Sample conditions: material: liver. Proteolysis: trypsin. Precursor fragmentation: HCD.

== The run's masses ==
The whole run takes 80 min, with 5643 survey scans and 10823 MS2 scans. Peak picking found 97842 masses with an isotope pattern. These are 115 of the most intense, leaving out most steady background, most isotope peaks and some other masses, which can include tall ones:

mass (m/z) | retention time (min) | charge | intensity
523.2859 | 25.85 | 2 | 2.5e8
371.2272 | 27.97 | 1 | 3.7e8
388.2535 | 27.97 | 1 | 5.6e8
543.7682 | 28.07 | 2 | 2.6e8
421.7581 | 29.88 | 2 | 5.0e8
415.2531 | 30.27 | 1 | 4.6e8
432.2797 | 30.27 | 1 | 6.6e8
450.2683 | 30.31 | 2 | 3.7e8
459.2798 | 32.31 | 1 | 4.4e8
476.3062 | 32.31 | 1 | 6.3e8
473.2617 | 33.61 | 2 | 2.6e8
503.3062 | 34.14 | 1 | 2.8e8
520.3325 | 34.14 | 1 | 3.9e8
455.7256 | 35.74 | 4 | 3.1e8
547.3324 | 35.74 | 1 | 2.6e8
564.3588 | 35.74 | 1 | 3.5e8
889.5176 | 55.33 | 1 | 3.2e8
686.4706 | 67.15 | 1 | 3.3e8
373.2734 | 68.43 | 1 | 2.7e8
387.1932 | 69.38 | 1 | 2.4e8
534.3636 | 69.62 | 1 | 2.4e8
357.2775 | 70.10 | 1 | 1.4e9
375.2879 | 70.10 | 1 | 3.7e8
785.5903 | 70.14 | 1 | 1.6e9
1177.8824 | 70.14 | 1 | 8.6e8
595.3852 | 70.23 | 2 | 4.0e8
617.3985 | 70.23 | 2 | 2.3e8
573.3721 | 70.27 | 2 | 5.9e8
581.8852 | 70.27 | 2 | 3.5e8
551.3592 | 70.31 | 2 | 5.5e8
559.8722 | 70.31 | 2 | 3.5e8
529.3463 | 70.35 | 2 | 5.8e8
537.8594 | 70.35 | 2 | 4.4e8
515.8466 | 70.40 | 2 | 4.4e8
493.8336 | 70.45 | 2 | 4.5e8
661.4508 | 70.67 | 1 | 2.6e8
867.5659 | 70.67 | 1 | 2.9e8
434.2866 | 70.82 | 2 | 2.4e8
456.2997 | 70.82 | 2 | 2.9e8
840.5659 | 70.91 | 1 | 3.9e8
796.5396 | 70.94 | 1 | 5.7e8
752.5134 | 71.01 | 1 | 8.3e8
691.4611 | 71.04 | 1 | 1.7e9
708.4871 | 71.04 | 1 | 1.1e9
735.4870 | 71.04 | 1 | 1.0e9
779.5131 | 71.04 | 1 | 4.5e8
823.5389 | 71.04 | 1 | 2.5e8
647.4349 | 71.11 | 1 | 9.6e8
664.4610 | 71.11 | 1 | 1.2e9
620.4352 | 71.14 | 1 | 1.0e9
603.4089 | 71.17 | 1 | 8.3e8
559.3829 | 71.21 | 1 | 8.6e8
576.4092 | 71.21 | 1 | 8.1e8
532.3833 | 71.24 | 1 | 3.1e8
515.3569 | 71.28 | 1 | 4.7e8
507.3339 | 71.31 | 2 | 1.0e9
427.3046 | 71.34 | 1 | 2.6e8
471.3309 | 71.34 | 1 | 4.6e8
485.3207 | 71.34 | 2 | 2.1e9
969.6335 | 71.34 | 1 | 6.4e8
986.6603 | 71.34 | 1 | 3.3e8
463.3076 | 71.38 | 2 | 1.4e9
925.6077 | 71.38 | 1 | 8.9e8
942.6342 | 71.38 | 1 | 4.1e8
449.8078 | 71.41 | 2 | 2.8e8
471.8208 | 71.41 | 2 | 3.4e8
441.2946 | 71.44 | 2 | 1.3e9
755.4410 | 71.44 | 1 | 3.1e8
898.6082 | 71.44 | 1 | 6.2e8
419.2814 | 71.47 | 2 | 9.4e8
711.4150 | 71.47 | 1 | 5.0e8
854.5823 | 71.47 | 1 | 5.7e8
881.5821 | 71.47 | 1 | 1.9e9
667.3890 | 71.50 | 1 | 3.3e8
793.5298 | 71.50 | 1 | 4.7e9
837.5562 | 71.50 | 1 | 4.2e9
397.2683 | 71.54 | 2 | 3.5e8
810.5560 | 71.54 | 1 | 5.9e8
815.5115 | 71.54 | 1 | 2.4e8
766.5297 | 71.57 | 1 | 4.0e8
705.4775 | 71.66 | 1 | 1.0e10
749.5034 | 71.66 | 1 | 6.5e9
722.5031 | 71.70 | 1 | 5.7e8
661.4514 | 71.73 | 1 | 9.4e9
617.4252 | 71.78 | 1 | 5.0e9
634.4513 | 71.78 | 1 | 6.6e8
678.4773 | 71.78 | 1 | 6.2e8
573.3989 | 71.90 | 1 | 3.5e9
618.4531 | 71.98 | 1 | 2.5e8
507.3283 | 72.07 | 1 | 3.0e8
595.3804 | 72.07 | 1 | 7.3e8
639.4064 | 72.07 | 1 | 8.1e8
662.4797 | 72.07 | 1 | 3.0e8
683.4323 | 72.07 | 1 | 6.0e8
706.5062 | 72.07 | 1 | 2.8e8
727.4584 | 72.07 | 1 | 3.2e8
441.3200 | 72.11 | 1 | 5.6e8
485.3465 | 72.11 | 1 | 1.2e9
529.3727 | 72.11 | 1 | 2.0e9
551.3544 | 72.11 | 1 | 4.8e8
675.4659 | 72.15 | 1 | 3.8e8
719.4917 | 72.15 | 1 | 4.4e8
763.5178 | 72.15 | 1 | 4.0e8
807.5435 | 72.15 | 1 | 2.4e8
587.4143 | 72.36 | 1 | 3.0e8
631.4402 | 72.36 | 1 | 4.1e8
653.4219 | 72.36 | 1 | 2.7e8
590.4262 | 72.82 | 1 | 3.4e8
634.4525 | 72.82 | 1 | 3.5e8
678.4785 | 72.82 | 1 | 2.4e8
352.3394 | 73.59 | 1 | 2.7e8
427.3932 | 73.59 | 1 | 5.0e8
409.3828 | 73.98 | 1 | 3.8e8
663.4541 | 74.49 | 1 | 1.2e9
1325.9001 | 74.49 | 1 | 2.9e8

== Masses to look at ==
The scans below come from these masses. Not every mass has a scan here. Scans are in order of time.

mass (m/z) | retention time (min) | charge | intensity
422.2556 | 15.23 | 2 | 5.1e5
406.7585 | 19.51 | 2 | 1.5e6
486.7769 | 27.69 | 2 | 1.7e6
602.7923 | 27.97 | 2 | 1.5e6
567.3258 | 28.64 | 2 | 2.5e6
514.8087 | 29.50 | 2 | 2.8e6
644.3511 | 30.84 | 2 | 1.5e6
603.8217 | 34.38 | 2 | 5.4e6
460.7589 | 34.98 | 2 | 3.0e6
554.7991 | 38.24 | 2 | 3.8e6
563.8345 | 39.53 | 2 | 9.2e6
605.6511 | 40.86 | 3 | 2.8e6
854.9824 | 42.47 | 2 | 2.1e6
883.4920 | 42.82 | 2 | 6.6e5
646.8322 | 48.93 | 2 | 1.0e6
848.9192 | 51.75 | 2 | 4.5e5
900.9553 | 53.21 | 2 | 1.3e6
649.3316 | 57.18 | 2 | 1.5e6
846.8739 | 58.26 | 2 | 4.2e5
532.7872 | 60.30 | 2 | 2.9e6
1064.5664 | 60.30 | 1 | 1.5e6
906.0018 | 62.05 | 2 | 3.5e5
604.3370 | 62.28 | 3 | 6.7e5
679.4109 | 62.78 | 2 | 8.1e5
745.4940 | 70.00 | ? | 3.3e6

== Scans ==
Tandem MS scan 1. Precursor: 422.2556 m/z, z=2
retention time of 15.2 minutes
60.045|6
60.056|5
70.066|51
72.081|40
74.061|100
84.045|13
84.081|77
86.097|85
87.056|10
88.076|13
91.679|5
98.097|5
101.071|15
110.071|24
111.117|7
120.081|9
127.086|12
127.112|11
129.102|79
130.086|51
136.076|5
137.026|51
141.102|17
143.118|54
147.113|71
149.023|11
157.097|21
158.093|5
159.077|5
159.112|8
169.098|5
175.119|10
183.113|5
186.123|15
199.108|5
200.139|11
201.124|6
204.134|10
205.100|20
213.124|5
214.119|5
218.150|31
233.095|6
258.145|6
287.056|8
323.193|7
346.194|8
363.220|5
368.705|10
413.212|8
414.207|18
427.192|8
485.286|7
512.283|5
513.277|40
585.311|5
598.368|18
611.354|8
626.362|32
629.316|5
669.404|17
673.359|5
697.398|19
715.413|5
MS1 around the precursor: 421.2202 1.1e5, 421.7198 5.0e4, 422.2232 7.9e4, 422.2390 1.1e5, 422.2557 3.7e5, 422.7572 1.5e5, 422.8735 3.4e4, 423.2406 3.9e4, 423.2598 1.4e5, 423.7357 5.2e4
Potential peptides: {"(+57.02)-RAEVLAK": "unlikely", "RAE(+57.02)VLAK": "unlikely"}
Positional isomers that this scan does not fully resolve.
Peak labels (top candidate): imm(V) 72.08, imm(E-H2O) 84.05, imm(K-NH3) 84.08, imm(L/I) 86.10, y1-H2O+ 129.10, y1-NH3+ 130.09, y1+ 147.11, y2-H2O+ 200.14, y2-NH3+ 201.12, y2+ 218.15, b3+ 414.21, a4+ 485.29, b4+ 513.28, a5+ 598.37, b5+ 626.36, a6+ 669.40, b6+ 697.40

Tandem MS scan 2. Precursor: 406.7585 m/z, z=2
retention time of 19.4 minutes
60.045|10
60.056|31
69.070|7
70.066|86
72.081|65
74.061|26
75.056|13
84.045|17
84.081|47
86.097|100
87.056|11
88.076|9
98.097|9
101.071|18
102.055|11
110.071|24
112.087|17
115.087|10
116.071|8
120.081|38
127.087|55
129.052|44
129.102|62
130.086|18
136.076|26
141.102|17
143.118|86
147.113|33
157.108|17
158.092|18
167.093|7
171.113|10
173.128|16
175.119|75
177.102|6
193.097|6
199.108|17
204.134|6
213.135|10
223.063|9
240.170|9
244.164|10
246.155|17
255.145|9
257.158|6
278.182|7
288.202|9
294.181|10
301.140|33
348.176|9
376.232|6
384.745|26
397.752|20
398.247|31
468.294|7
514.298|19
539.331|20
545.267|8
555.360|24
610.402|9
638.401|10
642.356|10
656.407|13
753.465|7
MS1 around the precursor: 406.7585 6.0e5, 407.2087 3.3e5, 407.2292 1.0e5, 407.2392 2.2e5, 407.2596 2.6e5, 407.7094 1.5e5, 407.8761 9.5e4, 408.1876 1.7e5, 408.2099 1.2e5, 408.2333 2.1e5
Potential peptides: {"RTPIAVR": "probable"}
Peak labels: imm(P) 70.07, imm(V) 72.08, imm(T) 74.06, imm(L/I) 86.10, imm(R-NH3) 112.09, y1-H2O+ 157.11, y1-NH3+ 158.09, y1+ 175.12, y2-NH3+ 257.16, y5++ 278.18, precursor-H2O++ 397.75, precursor-NH3++ 398.25, b4+ 468.29, b5+ 539.33, y5+ 555.36, a6+ 610.40, b6+ 638.40, y6+ 656.41

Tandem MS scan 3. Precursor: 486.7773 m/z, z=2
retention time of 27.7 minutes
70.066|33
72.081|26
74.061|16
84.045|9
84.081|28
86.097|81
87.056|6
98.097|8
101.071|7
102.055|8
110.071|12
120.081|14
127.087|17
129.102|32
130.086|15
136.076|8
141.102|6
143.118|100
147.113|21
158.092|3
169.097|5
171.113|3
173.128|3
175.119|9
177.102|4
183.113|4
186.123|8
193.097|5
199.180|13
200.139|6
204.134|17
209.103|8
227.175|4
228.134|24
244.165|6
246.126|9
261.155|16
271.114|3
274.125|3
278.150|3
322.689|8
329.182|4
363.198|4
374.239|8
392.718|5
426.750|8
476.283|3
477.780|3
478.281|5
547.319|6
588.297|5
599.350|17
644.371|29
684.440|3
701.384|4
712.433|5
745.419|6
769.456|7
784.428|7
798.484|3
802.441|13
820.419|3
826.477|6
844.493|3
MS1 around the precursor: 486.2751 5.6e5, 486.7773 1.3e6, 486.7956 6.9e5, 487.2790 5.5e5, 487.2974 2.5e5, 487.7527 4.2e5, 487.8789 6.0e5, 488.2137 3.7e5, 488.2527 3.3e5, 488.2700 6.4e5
Potential peptides: {"(+57.02)-LGTPALTSR": "probable"}
Peak labels: imm(P) 70.07, imm(T) 74.06, imm(L/I) 86.10, int PA-CO 141.10, a1+ 143.12, y1-NH3+ 158.09, int PA 169.10, b1+ 171.11, y1+ 175.12, a2+ 200.14, b2+ 228.13, y6++ 322.69, b3+ 329.18, y3+ 363.20, y8-H2O++ 392.72, y4+ 476.28, y5+ 547.32, y6+ 644.37, y7+ 745.42, y8-H2O+ 784.43, y8+ 802.44

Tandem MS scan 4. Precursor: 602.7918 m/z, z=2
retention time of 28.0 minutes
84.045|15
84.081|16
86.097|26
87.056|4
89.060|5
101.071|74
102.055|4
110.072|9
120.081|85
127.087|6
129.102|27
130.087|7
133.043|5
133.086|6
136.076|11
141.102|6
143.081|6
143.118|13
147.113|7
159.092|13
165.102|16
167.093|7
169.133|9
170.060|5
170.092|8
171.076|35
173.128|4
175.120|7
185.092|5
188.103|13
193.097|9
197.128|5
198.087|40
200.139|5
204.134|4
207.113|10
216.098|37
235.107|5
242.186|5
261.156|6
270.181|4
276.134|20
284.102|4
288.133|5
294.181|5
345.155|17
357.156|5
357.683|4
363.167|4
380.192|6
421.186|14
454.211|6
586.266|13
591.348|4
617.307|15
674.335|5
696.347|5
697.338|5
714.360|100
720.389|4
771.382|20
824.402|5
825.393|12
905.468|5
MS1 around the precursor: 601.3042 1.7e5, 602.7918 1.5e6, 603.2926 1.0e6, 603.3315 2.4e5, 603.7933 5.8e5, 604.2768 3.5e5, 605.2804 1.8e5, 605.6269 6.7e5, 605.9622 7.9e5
Potential peptides: {"(+57.02)-ASFQPPVC(+57.02)NK": "likely"}
Peak labels: imm(Q-NH3) 84.05, imm(K-NH3) 84.08, imm(N) 87.06, a1+ 101.07, imm(F) 120.08, y1-H2O+ 129.10, y1-NH3+ 130.09, imm(C(cam)) 133.04, y1+ 147.11, int PV-CO 169.13, a2+ 188.10, int PV 197.13, b2-H2O+ 198.09, int SF-CO 207.11, b2+ 216.10, int SF 235.11, y2+ 261.16, int FQ 276.13, int PPV 294.18, b3-H2O+ 345.16, y6++ 357.68, b3+ 363.17, y3+ 421.19, int PPVC(+57.02) 454.21, y5+ 617.31, y6-NH3+ 697.34, y6+ 714.36, y7-NH3+ 825.39

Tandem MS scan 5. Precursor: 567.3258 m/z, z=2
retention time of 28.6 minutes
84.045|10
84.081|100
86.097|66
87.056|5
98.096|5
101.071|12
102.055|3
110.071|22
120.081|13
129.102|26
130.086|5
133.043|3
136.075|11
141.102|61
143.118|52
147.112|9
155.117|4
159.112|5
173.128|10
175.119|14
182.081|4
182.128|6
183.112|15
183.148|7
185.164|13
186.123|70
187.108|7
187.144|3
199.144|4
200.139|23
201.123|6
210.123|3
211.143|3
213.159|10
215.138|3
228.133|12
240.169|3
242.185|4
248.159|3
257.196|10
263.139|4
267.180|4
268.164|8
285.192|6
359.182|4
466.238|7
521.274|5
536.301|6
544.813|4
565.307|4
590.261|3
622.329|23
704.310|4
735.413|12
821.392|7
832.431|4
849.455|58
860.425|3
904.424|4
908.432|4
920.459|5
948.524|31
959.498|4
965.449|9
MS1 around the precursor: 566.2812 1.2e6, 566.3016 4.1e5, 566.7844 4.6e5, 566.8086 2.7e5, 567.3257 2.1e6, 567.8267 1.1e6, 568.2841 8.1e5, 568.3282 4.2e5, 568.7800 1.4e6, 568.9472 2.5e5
Potential peptides: {"(+57.02)-KVNLGVGAYR": "possible", "K(+57.02)VNLGVGAYR": "unlikely"}
Positional isomers that this scan does not fully resolve.
Peak labels (top candidate): imm(K-NH3) 84.08, imm(L/I) 86.10, imm(N) 87.06, imm(Y) 136.08, y1+ 175.12, b1+ 186.12, int VGA 228.13, a2+ 257.20, b2-H2O+ 267.18, b2-NH3+ 268.16, b2+ 285.19, y4+ 466.24, y5+ 565.31, y6+ 622.33, y7+ 735.41, y8-NH3+ 832.43, y8+ 849.46, y9+ 948.52

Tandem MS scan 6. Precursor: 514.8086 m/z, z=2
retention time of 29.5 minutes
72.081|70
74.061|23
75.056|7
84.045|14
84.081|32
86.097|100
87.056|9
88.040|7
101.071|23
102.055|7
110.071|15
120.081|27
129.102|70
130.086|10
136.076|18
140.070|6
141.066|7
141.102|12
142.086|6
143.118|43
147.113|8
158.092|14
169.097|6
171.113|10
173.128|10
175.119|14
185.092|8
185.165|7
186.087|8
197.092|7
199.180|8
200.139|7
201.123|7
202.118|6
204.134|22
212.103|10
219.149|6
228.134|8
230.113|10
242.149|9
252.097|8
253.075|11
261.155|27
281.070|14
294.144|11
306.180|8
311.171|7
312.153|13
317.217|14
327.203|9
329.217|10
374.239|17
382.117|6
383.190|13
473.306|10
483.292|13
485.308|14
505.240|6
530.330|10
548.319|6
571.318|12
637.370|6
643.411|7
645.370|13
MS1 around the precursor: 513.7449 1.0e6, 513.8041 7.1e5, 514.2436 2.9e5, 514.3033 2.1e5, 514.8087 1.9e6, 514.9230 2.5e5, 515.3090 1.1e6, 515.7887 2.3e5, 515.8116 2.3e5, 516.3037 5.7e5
Potential peptides: {"QTVAVGVIKN": "probable"}
Peak labels: imm(V) 72.08, imm(T) 74.06, imm(Q-NH3) 84.05, imm(K-NH3) 84.08, imm(L/I) 86.10, imm(N) 87.06, a1+ 101.07, a2+ 202.12, b2-H2O+ 212.10, int AVG 228.13, b2+ 230.11, y2+ 261.16, b3-H2O+ 311.17, b3-NH3+ 312.15, int VAVG 327.20, y3+ 374.24, b4-NH3+ 383.19, y4+ 473.31, y5+ 530.33, b7-H2O+ 637.37

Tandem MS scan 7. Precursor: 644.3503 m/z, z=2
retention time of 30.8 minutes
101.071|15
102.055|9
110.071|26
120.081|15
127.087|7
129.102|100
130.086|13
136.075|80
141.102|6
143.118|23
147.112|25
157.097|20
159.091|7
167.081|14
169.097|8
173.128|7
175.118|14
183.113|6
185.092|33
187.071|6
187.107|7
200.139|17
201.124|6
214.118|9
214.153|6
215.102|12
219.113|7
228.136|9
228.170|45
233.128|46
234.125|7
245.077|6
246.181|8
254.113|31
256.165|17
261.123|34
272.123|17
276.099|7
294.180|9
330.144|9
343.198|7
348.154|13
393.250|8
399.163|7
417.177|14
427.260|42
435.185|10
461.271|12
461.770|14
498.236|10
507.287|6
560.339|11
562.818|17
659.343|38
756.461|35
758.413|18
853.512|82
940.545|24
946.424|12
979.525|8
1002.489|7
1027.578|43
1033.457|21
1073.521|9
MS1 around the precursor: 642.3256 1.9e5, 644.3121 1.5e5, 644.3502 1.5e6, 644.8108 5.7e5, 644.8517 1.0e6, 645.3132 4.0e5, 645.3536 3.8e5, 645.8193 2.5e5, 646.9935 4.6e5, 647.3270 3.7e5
Potential peptides: {"YPSSPPVVNTVK": "confident"}
Peak labels: y1-H2O+ 129.10, y1-NH3+ 130.09, imm(Y) 136.08, y1+ 147.11, int PS-CO 157.10, int PS-H2O 167.08, int TV-CO 173.13, int TV-H2O 183.11, int PS 185.09, int TV 201.12, int VN 214.12, y2-H2O+ 228.17, a2+ 233.13, y2+ 246.18, int PSS-H2O 254.11, b2+ 261.12, int PSS 272.12, int PPV 294.18, b3-H2O+ 330.14, b3+ 348.15, int PPVV 393.25, b4-H2O+ 417.18, y8++ 427.26, b4+ 435.19, y4+ 461.27, y9-H2O++ 461.77, y5+ 560.34, y11++ 562.82, y7+ 756.46, y8+ 853.51, y9+ 940.55, y10+ 1027.58

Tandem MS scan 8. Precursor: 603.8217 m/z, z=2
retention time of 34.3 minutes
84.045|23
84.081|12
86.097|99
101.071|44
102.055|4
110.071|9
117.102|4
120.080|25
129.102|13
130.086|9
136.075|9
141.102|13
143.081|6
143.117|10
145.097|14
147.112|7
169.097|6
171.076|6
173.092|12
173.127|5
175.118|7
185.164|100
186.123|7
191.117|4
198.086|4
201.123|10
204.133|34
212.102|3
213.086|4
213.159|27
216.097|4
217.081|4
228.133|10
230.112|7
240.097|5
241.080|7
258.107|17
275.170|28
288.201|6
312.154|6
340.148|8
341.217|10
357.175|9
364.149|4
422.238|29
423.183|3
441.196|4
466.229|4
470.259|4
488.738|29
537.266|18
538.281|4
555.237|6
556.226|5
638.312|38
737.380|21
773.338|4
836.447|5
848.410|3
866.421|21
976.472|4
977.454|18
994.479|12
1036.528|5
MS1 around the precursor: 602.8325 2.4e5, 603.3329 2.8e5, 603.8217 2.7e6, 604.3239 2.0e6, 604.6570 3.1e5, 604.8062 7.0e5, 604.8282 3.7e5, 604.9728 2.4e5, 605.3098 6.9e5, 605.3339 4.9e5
Potential peptides: unidentified

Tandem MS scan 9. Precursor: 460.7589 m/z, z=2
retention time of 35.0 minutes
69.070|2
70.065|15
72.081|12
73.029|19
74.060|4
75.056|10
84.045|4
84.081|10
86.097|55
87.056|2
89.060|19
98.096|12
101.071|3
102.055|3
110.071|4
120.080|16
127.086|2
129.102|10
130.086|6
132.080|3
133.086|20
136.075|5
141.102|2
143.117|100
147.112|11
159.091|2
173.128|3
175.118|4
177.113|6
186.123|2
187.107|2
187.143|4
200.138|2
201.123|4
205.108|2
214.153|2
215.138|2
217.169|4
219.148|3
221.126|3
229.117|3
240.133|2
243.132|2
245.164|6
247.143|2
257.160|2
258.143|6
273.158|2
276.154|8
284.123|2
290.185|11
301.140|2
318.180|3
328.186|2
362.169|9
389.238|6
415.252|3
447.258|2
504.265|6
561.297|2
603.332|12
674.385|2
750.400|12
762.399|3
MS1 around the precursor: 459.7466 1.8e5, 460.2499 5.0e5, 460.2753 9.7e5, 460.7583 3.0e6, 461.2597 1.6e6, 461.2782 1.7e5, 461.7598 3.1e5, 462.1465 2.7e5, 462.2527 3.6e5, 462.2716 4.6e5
Potential peptides: {"(+57.02)-IFVDIEK": "probable"}
Peak labels: imm(V) 72.08, imm(E-H2O) 84.05, imm(K-NH3) 84.08, imm(L/I) 86.10, imm(E) 102.06, imm(F) 120.08, y1-H2O+ 129.10, y1-NH3+ 130.09, a1+ 143.12, y1+ 147.11, int DI-CO 201.12, int IE-CO 215.14, int FV-CO 219.15, int DI 229.12, int IE 243.13, int FV 247.14, y2-H2O+ 258.14, y2+ 276.15, a2+ 290.19, b2+ 318.18, int VDI 328.19, int FVD 362.17, y3+ 389.24, y4+ 504.27, y5+ 603.33, y6+ 750.40

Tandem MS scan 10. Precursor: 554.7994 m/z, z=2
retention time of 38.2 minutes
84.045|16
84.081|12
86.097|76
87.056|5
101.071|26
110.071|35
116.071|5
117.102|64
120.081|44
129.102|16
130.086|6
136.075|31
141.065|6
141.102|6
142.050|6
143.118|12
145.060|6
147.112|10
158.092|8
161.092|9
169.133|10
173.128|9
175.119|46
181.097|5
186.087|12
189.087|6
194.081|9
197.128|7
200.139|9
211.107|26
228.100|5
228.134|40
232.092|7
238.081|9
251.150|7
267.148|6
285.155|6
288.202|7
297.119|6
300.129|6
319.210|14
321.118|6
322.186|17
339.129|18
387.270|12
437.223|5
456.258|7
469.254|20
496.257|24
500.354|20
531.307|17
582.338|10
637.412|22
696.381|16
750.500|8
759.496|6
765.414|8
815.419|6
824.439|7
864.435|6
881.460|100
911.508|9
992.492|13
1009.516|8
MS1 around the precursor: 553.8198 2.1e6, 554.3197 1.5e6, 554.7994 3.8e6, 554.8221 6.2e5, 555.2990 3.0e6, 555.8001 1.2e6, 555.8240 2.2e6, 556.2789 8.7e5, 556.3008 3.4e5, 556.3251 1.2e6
Potential peptides: {"VQGQNLFFR": "confident"}
Peak labels: imm(Q-NH3) 84.05, imm(L/I) 86.10, imm(N) 87.06, imm(Q) 101.07, imm(F) 120.08, y1-NH3+ 158.09, y1+ 175.12, int QG 186.09, a2+ 200.14, b2-NH3+ 211.11, b2+ 228.13, b3-H2O+ 267.15, b3+ 285.16, int GQN 300.13, y2+ 322.19, y3+ 469.25, y4+ 582.34, y5+ 696.38, y6+ 824.44, y7-NH3+ 864.44, y7+ 881.46, y8-NH3+ 992.49, y8+ 1009.52

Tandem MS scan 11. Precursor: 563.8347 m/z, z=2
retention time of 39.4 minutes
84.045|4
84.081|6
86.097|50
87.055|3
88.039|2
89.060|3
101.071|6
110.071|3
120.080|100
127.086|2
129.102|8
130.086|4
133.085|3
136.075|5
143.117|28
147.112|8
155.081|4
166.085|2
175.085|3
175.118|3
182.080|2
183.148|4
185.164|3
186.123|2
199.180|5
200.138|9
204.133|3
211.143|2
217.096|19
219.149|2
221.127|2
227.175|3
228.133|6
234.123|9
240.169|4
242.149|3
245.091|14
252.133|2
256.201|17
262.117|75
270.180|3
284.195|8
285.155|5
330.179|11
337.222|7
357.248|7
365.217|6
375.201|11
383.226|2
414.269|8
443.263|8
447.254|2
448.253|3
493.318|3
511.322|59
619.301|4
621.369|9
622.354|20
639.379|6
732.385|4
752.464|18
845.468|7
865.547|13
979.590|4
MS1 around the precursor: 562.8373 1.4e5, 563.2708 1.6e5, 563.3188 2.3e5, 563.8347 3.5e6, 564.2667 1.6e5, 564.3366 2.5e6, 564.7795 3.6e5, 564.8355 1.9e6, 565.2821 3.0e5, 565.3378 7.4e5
Potential peptides: {"FNIIQPGPIK": "confident"}
Peak labels: imm(Q-NH3) 84.05, imm(K-NH3) 84.08, imm(L/I) 86.10, imm(N) 87.06, imm(Q) 101.07, imm(F) 120.08, int PG-CO 127.09, y1-H2O+ 129.10, y1-NH3+ 130.09, y1+ 147.11, int PG 155.08, int PI-CO 183.15, int II-CO 199.18, int NI-CO 200.14, int PI 211.14, int II 227.18, int NI 228.13, a2+ 234.12, int IQ 242.15, b2-NH3+ 245.09, int PGP 252.13, b2+ 262.12, y3+ 357.25, int PGPI 365.22, b3+ 375.20, y4+ 414.27, y5+ 511.32, y6-NH3+ 622.35, y6+ 639.38, y7+ 752.46, y8+ 865.55, y9+ 979.59

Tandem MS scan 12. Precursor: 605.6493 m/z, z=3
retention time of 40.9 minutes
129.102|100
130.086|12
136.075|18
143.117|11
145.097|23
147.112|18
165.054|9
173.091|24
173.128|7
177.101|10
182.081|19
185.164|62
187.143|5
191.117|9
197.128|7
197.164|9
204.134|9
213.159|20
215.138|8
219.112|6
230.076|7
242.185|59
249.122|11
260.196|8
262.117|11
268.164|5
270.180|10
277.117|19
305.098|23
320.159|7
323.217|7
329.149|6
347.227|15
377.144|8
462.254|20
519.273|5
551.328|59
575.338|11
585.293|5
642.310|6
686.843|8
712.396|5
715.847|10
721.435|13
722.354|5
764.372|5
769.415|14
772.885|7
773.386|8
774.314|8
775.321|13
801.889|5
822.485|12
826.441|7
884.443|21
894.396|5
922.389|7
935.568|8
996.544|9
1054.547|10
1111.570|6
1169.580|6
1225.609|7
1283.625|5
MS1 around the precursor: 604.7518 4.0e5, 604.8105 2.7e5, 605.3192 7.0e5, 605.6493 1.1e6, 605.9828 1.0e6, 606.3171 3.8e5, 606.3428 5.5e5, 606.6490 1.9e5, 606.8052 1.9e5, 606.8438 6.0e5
Potential peptides: {"VITAFNDDLNHLDSLK": "confident"}
Peak labels: y1-H2O+ 129.10, y1-NH3+ 130.09, y1+ 147.11, a2+ 185.16, b2+ 213.16, y2-H2O+ 242.19, y2+ 260.20, int TAF 320.16, y3+ 347.23, int FND 377.14, y4+ 462.25, y5+ 575.34, y10++ 585.29, y11++ 642.31, y6+ 712.40, y12++ 715.85, y14++ 801.89, y7+ 826.44, y9+ 1054.55, y10+ 1169.58, y11+ 1283.63

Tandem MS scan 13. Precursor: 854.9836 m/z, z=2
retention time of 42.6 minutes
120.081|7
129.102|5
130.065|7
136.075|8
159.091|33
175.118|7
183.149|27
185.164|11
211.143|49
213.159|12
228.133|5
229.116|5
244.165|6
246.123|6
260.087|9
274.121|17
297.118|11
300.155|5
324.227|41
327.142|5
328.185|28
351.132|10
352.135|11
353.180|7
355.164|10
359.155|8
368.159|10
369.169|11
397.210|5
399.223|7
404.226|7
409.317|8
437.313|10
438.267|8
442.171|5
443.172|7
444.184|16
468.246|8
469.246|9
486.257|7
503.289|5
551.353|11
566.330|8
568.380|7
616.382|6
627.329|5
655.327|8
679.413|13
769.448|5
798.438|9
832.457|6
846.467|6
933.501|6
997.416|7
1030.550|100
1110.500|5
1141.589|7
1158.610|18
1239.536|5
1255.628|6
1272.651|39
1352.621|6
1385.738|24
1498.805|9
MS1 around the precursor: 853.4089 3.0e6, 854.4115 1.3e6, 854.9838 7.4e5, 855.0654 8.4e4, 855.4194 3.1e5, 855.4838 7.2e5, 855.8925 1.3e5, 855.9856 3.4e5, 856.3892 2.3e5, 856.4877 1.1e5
Potential peptides: {"LPILNQPTSEIVASAR": "confident"}
Peak labels: y1+ 175.12, a2+ 183.15, int IV-CO 185.16, b2+ 211.14, int IV 213.16, int LN 228.13, b3+ 324.23, y4+ 404.23, a4+ 409.32, b4+ 437.31, int PILN 438.27, y5+ 503.29, b5+ 551.35, int PILNQ 566.33, y6+ 616.38, int PTSEIV 627.33, b6+ 679.41, y15++ 798.44, y8+ 832.46, precursor-NH3++ 846.47, y9+ 933.50, y10+ 1030.55, y11-NH3+ 1141.59, y11+ 1158.61, y12-NH3+ 1255.63, y12+ 1272.65, y13+ 1385.74, y14+ 1498.81

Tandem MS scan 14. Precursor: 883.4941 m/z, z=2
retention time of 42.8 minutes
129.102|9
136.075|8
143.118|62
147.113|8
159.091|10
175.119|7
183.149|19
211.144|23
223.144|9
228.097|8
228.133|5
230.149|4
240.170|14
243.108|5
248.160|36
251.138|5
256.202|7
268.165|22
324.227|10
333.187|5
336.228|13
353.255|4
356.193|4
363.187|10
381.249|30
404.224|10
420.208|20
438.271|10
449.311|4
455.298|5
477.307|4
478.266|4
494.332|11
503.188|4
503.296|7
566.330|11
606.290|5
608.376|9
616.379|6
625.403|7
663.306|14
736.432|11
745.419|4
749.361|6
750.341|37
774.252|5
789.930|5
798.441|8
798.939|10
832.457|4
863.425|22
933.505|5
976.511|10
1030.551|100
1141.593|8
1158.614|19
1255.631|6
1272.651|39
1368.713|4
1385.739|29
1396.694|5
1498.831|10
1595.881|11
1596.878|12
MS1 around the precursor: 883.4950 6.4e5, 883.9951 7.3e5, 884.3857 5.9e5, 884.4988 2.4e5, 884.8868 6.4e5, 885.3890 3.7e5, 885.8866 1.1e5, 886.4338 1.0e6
Relative to scan 13, the neutral mass is about 57.02 Da heavier. The peaks in common include scan 13's y8+, y9+, y10+, y11+, y12+, y13+, y14+ and y15++. Shifted by that mass: scan 13's b2+ to 268.17, b3+ to 381.25, b4+ to 494.33, b5+ to 608.38, b6+ to 736.43.
Potential peptides: {"(+57.02)-LPILNQPTSEIVASAR": "likely"}
Peak labels: a1+ 143.12, y1+ 175.12, int PI-CO 183.15, int PI 211.14, int LN 228.13, a2+ 240.17, int NQ 243.11, b2+ 268.17, int PIL 324.23, y3+ 333.19, a3+ 353.26, int LNQ 356.19, b3+ 381.25, y4+ 404.22, int PILN 438.27, b4+ 494.33, y5+ 503.30, int PILNQ 566.33, b5+ 608.38, y6+ 616.38, b6+ 736.43, y7+ 745.42, y15-NH3++ 789.93, y15++ 798.44, y15++ M+1 798.94, y8+ 832.46, y9+ 933.51, y10+ 1030.55, y11-NH3+ 1141.59, y11+ 1158.61, y12-NH3+ 1255.63, y12+ 1272.65, y13-NH3+ 1368.71, y13+ 1385.74, y14+ 1498.83, y15+ 1595.88, y15+ M+1 1596.88

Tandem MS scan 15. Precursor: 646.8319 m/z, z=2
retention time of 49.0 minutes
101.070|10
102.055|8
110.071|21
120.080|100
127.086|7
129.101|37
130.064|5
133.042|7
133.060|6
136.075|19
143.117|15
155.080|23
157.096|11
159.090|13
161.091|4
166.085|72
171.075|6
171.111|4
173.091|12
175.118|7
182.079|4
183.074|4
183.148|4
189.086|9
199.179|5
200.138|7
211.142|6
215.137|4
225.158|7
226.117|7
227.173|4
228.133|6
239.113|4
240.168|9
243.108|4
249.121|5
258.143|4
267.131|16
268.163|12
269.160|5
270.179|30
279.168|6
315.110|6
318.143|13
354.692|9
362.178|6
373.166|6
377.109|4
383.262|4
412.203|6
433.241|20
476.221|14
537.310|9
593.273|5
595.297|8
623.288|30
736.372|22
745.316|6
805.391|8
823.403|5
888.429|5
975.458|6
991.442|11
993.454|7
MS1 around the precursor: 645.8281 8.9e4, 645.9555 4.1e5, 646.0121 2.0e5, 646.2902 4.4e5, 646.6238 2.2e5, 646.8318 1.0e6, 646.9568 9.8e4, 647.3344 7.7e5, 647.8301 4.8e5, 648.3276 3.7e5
Potential peptides: {"GVILTSEC(+57.02)PGIF": "confident"}
Peak labels: imm(E) 102.06, imm(F) 120.08, a2+ 129.10, imm(C(cam)) 133.04, b2+ 157.10, y1+ 166.09, int PGI 268.16, b3+ 270.18, y2+ 279.17, int C(+57.02)PG 315.11, int SEC(+57.02) 377.11, b4+ 383.26, y4+ 433.24, y5+ 593.27

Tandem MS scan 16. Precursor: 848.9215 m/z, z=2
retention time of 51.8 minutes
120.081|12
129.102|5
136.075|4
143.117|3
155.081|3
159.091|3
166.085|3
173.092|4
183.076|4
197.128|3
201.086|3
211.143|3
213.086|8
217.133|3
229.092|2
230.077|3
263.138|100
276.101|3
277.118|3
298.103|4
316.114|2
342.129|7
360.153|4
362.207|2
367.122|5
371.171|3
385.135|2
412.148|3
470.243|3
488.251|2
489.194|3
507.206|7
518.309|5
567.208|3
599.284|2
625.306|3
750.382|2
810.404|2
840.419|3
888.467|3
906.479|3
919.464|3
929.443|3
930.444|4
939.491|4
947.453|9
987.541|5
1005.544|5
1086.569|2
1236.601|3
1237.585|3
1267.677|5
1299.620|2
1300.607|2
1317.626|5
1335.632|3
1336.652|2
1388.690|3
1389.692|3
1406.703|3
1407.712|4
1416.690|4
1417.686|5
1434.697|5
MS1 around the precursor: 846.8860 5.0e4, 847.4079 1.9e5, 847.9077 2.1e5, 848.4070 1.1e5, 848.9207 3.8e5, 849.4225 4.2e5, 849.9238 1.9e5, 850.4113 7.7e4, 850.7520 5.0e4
Potential peptides: {"EADNPGILHPFGSVPF": "confident"}
Peak labels: imm(F) 120.08, int PG 155.08, y1+ 166.09, a2+ 173.09, b2-H2O+ 183.08, int VP 197.13, b2+ 201.09, int DN 230.08, y2+ 263.14, b3-H2O+ 298.10, b3+ 316.11, y3+ 362.21, b4-H2O+ 412.15, y5-H2O+ 488.25, int PGILH 518.31, b6-NH3+ 567.21, y7+ 750.38, b8+ 810.40, a9+ 919.46, b9-H2O+ 929.44, b9+ 947.45, y12+ 1267.68, b13-H2O+ 1317.63, b13+ 1335.63, a14+ 1406.70, a14+ M+1 1407.71, b14-H2O+ 1416.69, b14-NH3+ 1417.69, b14+ 1434.70

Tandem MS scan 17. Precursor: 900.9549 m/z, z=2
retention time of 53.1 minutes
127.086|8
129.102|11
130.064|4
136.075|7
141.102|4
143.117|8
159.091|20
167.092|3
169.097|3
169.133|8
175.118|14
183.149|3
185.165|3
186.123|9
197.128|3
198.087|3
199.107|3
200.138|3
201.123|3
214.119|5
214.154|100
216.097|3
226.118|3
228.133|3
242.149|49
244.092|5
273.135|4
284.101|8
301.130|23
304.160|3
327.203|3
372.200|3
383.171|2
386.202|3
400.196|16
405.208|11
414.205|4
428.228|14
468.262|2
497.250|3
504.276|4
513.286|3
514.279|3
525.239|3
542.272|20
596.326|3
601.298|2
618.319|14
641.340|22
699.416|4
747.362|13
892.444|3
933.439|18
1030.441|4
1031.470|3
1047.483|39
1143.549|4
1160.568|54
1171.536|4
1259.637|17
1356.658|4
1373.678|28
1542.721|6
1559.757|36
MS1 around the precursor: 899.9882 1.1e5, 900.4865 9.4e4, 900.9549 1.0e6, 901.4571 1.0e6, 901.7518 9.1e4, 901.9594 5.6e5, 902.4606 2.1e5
Potential peptides: {"(+57.02)-AIWNVINWENVTER": "likely"}
Peak labels: imm(W) 159.09, y1+ 175.12, int NV-CO 186.12, int IN-CO 200.14, int VT 201.12, int NV 214.12, a2+ 214.15, int EN-CO 216.10, int IN 228.13, b2+ 242.15, int EN 244.09, int WN-CO 273.14, int WN 301.13, y2+ 304.16, int NVI 327.20, int WNV 400.20, y3+ 405.21, b3+ 428.23, y4+ 504.28, a4+ 514.28, b4-NH3+ 525.24, b4+ 542.27, y5-NH3+ 601.30, y5+ 618.32, b5+ 641.34, y6+ 747.36, precursor-NH3++ 892.44, y7+ 933.44, y8+ 1047.48, y9-NH3+ 1143.55, y9+ 1160.57, y10+ 1259.64, y11-NH3+ 1356.66, y11+ 1373.68, y12-NH3+ 1542.72, y12+ 1559.76

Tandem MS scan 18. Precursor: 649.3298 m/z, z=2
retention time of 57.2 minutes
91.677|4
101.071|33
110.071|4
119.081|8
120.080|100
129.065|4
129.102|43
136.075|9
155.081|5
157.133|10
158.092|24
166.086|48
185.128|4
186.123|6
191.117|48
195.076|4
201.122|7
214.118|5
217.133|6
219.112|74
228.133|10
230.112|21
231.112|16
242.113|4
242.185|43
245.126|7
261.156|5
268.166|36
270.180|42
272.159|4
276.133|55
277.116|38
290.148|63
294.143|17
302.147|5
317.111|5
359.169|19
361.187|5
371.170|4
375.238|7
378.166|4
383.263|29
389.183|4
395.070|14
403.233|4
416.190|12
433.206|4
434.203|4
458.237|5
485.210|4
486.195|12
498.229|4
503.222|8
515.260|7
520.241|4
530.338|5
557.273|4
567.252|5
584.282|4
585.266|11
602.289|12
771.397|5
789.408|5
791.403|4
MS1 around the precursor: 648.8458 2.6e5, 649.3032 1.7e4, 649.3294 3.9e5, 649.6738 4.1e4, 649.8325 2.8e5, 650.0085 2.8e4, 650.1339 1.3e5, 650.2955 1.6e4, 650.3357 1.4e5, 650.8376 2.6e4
Potential peptides: {"AFAISGPFNVQF": "confident"}
Peak labels: imm(Q) 101.07, imm(F) 120.08, y1+ 166.09, a2+ 191.12, b2+ 219.11, int SGP 242.11, int AIS 272.16, y2-H2O+ 276.13, y2-NH3+ 277.12, b3+ 290.15, y2+ 294.14, int GPF 302.15, int PFN 359.17, int FNV 361.19, a4+ 375.24, int SGPF 389.18, b4+ 403.23, int GPFN 416.19, int PFNV 458.24, b8+ 791.40

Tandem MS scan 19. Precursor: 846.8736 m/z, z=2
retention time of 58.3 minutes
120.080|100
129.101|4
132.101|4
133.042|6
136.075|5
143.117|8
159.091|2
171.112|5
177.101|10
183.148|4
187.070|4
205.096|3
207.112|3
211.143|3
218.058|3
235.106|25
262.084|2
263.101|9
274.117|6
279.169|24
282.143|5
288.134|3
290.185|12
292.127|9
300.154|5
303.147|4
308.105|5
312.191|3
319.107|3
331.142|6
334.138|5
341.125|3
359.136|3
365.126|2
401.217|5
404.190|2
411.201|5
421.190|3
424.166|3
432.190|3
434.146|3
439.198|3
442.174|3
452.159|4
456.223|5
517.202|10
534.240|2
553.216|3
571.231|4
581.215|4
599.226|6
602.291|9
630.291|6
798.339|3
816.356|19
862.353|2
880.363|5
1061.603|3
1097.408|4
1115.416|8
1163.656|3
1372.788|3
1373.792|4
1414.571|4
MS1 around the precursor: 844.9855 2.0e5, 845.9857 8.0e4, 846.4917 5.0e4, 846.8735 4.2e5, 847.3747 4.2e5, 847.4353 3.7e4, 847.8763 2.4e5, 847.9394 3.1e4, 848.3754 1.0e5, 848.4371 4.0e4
Potential peptides: {"FGSFC(+57.02)PTTC(+57.02)GIADFL": "confident"}
Peak labels: imm(F) 120.08, y1+ 132.10, imm(C(cam)) 133.04, int GI-CO 143.12, int GI 171.11, a2+ 177.10, int AD 187.07, b2+ 205.10, int SF-CO 207.11, int C(+57.02)G 218.06, int SF 235.11, int TC(+57.02) 262.08, int DF 263.10, b3-H2O+ 274.12, y2+ 279.17, int PTT-H2O 282.14, b3+ 292.13, int PTT 300.15, int FC(+57.02) 308.11, int TC(+57.02)G 319.11, int C(+57.02)GI 331.14, int ADF 334.14, int C(+57.02)PT-H2O 341.13, int C(+57.02)PT 359.14, a4+ 411.20, b4-H2O+ 421.19, int TC(+57.02)GI 432.19, b4+ 439.20, int GSFC(+57.02) 452.16, int PTTC(+57.02)G 517.20, a5+ 571.23, b5-H2O+ 581.22, b5+ 599.23, int PTTC(+57.02)GI 630.29, b8-H2O+ 880.36, b10-H2O+ 1097.41, b10+ 1115.42, b13+ 1414.57

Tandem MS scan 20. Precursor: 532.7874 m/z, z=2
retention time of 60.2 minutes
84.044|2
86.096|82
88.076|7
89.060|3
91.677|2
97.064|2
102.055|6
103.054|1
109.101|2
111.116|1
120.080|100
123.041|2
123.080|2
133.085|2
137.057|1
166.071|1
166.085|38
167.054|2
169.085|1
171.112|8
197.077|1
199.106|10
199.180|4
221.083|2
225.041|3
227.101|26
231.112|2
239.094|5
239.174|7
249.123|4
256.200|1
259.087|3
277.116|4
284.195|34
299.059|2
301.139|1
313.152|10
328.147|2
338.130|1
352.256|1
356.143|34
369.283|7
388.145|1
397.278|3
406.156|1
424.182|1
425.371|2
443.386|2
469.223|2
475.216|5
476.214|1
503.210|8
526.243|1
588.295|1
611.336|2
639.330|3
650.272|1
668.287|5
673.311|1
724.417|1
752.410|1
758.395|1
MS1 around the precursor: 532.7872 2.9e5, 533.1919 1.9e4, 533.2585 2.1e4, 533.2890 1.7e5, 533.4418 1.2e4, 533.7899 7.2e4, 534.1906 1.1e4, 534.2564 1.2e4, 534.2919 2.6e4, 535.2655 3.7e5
Potential peptides: {"LGLIPEEFF": "probable"}
Peak labels: imm(E-H2O) 84.04, imm(L/I) 86.10, imm(E) 102.06, imm(F) 120.08, y1+ 166.09, b2+ 171.11, int PE-CO 199.11, int PE 227.10, int EF-CO 249.12, a3+ 256.20, int EF 277.12, b3+ 284.20, y2+ 313.15, int PEE-H2O 338.13, int PEE 356.14, a4+ 369.28, int EEF-H2O 388.15, b4+ 397.28, int EEF 406.16, y3-H2O+ 424.18, int IPEE 469.22, int PEEF 503.21, y5-H2O+ 650.27, y5+ 668.29, a7+ 724.42, b7+ 752.41

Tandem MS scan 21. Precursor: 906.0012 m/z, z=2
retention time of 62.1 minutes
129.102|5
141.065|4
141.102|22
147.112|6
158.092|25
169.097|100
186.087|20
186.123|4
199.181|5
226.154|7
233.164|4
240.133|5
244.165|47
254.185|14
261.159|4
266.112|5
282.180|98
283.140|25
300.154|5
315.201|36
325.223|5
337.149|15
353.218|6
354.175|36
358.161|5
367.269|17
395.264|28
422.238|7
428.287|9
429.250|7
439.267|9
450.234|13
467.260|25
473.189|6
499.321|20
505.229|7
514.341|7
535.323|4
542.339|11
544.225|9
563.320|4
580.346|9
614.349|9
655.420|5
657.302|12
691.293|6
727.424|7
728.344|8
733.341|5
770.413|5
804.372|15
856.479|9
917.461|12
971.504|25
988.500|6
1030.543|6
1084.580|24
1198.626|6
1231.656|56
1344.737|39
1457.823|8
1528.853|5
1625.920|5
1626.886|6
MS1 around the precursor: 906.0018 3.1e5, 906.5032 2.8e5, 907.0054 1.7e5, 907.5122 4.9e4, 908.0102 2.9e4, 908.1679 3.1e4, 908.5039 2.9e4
Potential peptides: {"NAPAIIFIDELDAIAPK": "confident"}
Peak labels: y1-H2O+ 129.10, int AP-CO 141.10, y1+ 147.11, a2+ 158.09, int AP 169.10, b2+ 186.09, y2-H2O+ 226.15, int IF-CO 233.16, int APA 240.13, y2+ 244.17, int IF 261.16, b3-NH3+ 266.11, int PAI 282.18, b3+ 283.14, int LDA 300.15, y3+ 315.20, b4-NH3+ 337.15, int APAI 353.22, b4+ 354.18, int IDE 358.16, int PAII 395.26, y4+ 428.29, a5+ 439.27, b5-NH3+ 450.23, b5+ 467.26, int DELD 473.19, y5+ 499.32, int FIDE 505.23, b6-NH3+ 563.32, b6+ 580.35, y6+ 614.35, int PAIIFI 655.42, y8+ 856.48, y9+ 971.50, y11+ 1231.66, y12+ 1344.74, y13+ 1457.82, y14+ 1528.85, y15+ 1625.92

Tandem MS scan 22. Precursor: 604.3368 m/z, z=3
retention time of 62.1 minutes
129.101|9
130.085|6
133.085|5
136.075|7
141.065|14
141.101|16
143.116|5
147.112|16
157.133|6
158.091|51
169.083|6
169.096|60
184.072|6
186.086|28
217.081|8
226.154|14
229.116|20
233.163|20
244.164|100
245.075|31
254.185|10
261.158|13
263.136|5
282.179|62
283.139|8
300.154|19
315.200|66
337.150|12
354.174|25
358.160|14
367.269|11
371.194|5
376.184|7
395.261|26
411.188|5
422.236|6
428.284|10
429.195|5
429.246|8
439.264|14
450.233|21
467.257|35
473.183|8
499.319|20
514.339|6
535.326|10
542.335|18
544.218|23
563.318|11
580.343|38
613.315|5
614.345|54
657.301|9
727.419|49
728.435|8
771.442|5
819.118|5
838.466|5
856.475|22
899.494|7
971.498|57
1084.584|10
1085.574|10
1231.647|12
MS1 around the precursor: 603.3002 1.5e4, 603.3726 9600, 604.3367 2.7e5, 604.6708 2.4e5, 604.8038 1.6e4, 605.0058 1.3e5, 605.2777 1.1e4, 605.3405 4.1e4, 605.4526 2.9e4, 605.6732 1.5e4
Same neutral mass as scan 21, at another charge and at about the same time. Shared peaks include scan 21's y2+, y3+, y4+, y5+, y6+, y8+, y9+ and y11+.
Potential peptides: {"NAPAIIFIDELDAIAPK": "confident"}
Peak labels: y1-H2O+ 129.10, y1-NH3+ 130.09, int AP-CO 141.10, y1+ 147.11, a2+ 158.09, int AP 169.10, b2+ 186.09, int DE-CO 217.08, y2-H2O+ 226.15, int ID 229.12, int IF-CO 233.16, y2+ 244.16, int DE 245.08, int IF 261.16, int PAI 282.18, b3+ 283.14, int LDA 300.15, y3+ 315.20, b4-NH3+ 337.15, b4+ 354.17, int IDE 358.16, int FID 376.18, int PAII 395.26, y4+ 428.28, int ELDA 429.20, a5+ 439.26, b5-NH3+ 450.23, b5+ 467.26, int DELD 473.18, y5+ 499.32, b6-NH3+ 563.32, b6+ 580.34, y6+ 614.35, y8-H2O+ 838.47, y8+ 856.48, y9+ 971.50, y10+ 1084.58, y11+ 1231.65

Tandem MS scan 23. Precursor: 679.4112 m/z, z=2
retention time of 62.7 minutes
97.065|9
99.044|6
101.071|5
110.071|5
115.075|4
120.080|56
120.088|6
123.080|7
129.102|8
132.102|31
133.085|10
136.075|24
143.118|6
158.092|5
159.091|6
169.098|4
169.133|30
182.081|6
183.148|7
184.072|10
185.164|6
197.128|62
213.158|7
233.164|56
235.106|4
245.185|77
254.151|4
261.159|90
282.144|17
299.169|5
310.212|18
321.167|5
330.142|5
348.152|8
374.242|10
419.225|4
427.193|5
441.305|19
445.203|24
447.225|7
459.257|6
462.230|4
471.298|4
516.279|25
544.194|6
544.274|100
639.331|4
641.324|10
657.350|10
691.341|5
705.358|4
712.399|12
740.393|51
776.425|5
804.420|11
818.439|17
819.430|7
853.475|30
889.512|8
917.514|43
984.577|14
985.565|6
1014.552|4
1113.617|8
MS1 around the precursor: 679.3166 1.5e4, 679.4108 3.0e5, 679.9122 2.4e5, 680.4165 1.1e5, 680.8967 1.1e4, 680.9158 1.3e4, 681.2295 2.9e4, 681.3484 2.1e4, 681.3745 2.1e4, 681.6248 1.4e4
Potential peptides: {"FLLPPSYVPVIL": "confident"}
Peak labels: imm(F) 120.08, y1+ 132.10, imm(Y) 136.08, int VP-CO 169.13, int VI-CO 185.16, int VP 197.13, int VI 213.16, a2+ 233.16, y2+ 245.19, b2+ 261.16, int PPS 282.14, int PVI 310.21, int PSY-H2O 330.14, int PSY 348.15, b3+ 374.24, y4+ 441.31, int PPSY 445.20, int PSYV 447.23, int YVPV 459.26, b4+ 471.30, int PPSYV 544.27, int PPSYVP 641.32, b7+ 818.44, a8+ 889.51, b8+ 917.51, y9+ 984.58, b9+ 1014.55, b10+ 1113.62

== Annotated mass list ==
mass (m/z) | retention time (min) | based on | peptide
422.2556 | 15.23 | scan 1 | (+57.02)-RAEVLAK (only a guess)
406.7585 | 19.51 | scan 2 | RTPIAVR
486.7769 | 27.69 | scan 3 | (+57.02)-LGTPALTSR
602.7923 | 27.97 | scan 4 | (+57.02)-ASFQPPVC(+57.02)NK (uncertain)
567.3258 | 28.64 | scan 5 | (+57.02)-KVNLGVGAYR (site uncertain)
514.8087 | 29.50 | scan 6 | QTVAVGVIKN
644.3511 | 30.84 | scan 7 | YPSSPPVVNTVK
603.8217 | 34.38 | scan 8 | unassigned
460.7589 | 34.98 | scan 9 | (+57.02)-IFVDIEK
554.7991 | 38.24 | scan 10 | VQGQNLFFR
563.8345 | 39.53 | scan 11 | FNIIQPGPIK
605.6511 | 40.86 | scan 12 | VITAFNDDLNHLDSLK
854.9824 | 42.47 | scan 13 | LPILNQPTSEIVASAR
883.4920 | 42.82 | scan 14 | (+57.02)-LPILNQPTSEIVASAR (uncertain)
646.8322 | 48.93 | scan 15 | GVILTSEC(+57.02)PGIF
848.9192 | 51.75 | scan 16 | EADNPGILHPFGSVPF
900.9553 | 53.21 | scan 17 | (+57.02)-AIWNVINWENVTER (uncertain)
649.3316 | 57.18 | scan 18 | AFAISGPFNVQF
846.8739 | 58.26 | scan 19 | FGSFC(+57.02)PTTC(+57.02)GIADFL
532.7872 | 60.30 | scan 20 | LGLIPEEFF
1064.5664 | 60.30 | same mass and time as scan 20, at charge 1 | LGLIPEEFF
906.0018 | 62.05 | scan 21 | NAPAIIFIDELDAIAPK
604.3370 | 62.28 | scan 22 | NAPAIIFIDELDAIAPK
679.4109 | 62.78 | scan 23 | FLLPPSYVPVIL
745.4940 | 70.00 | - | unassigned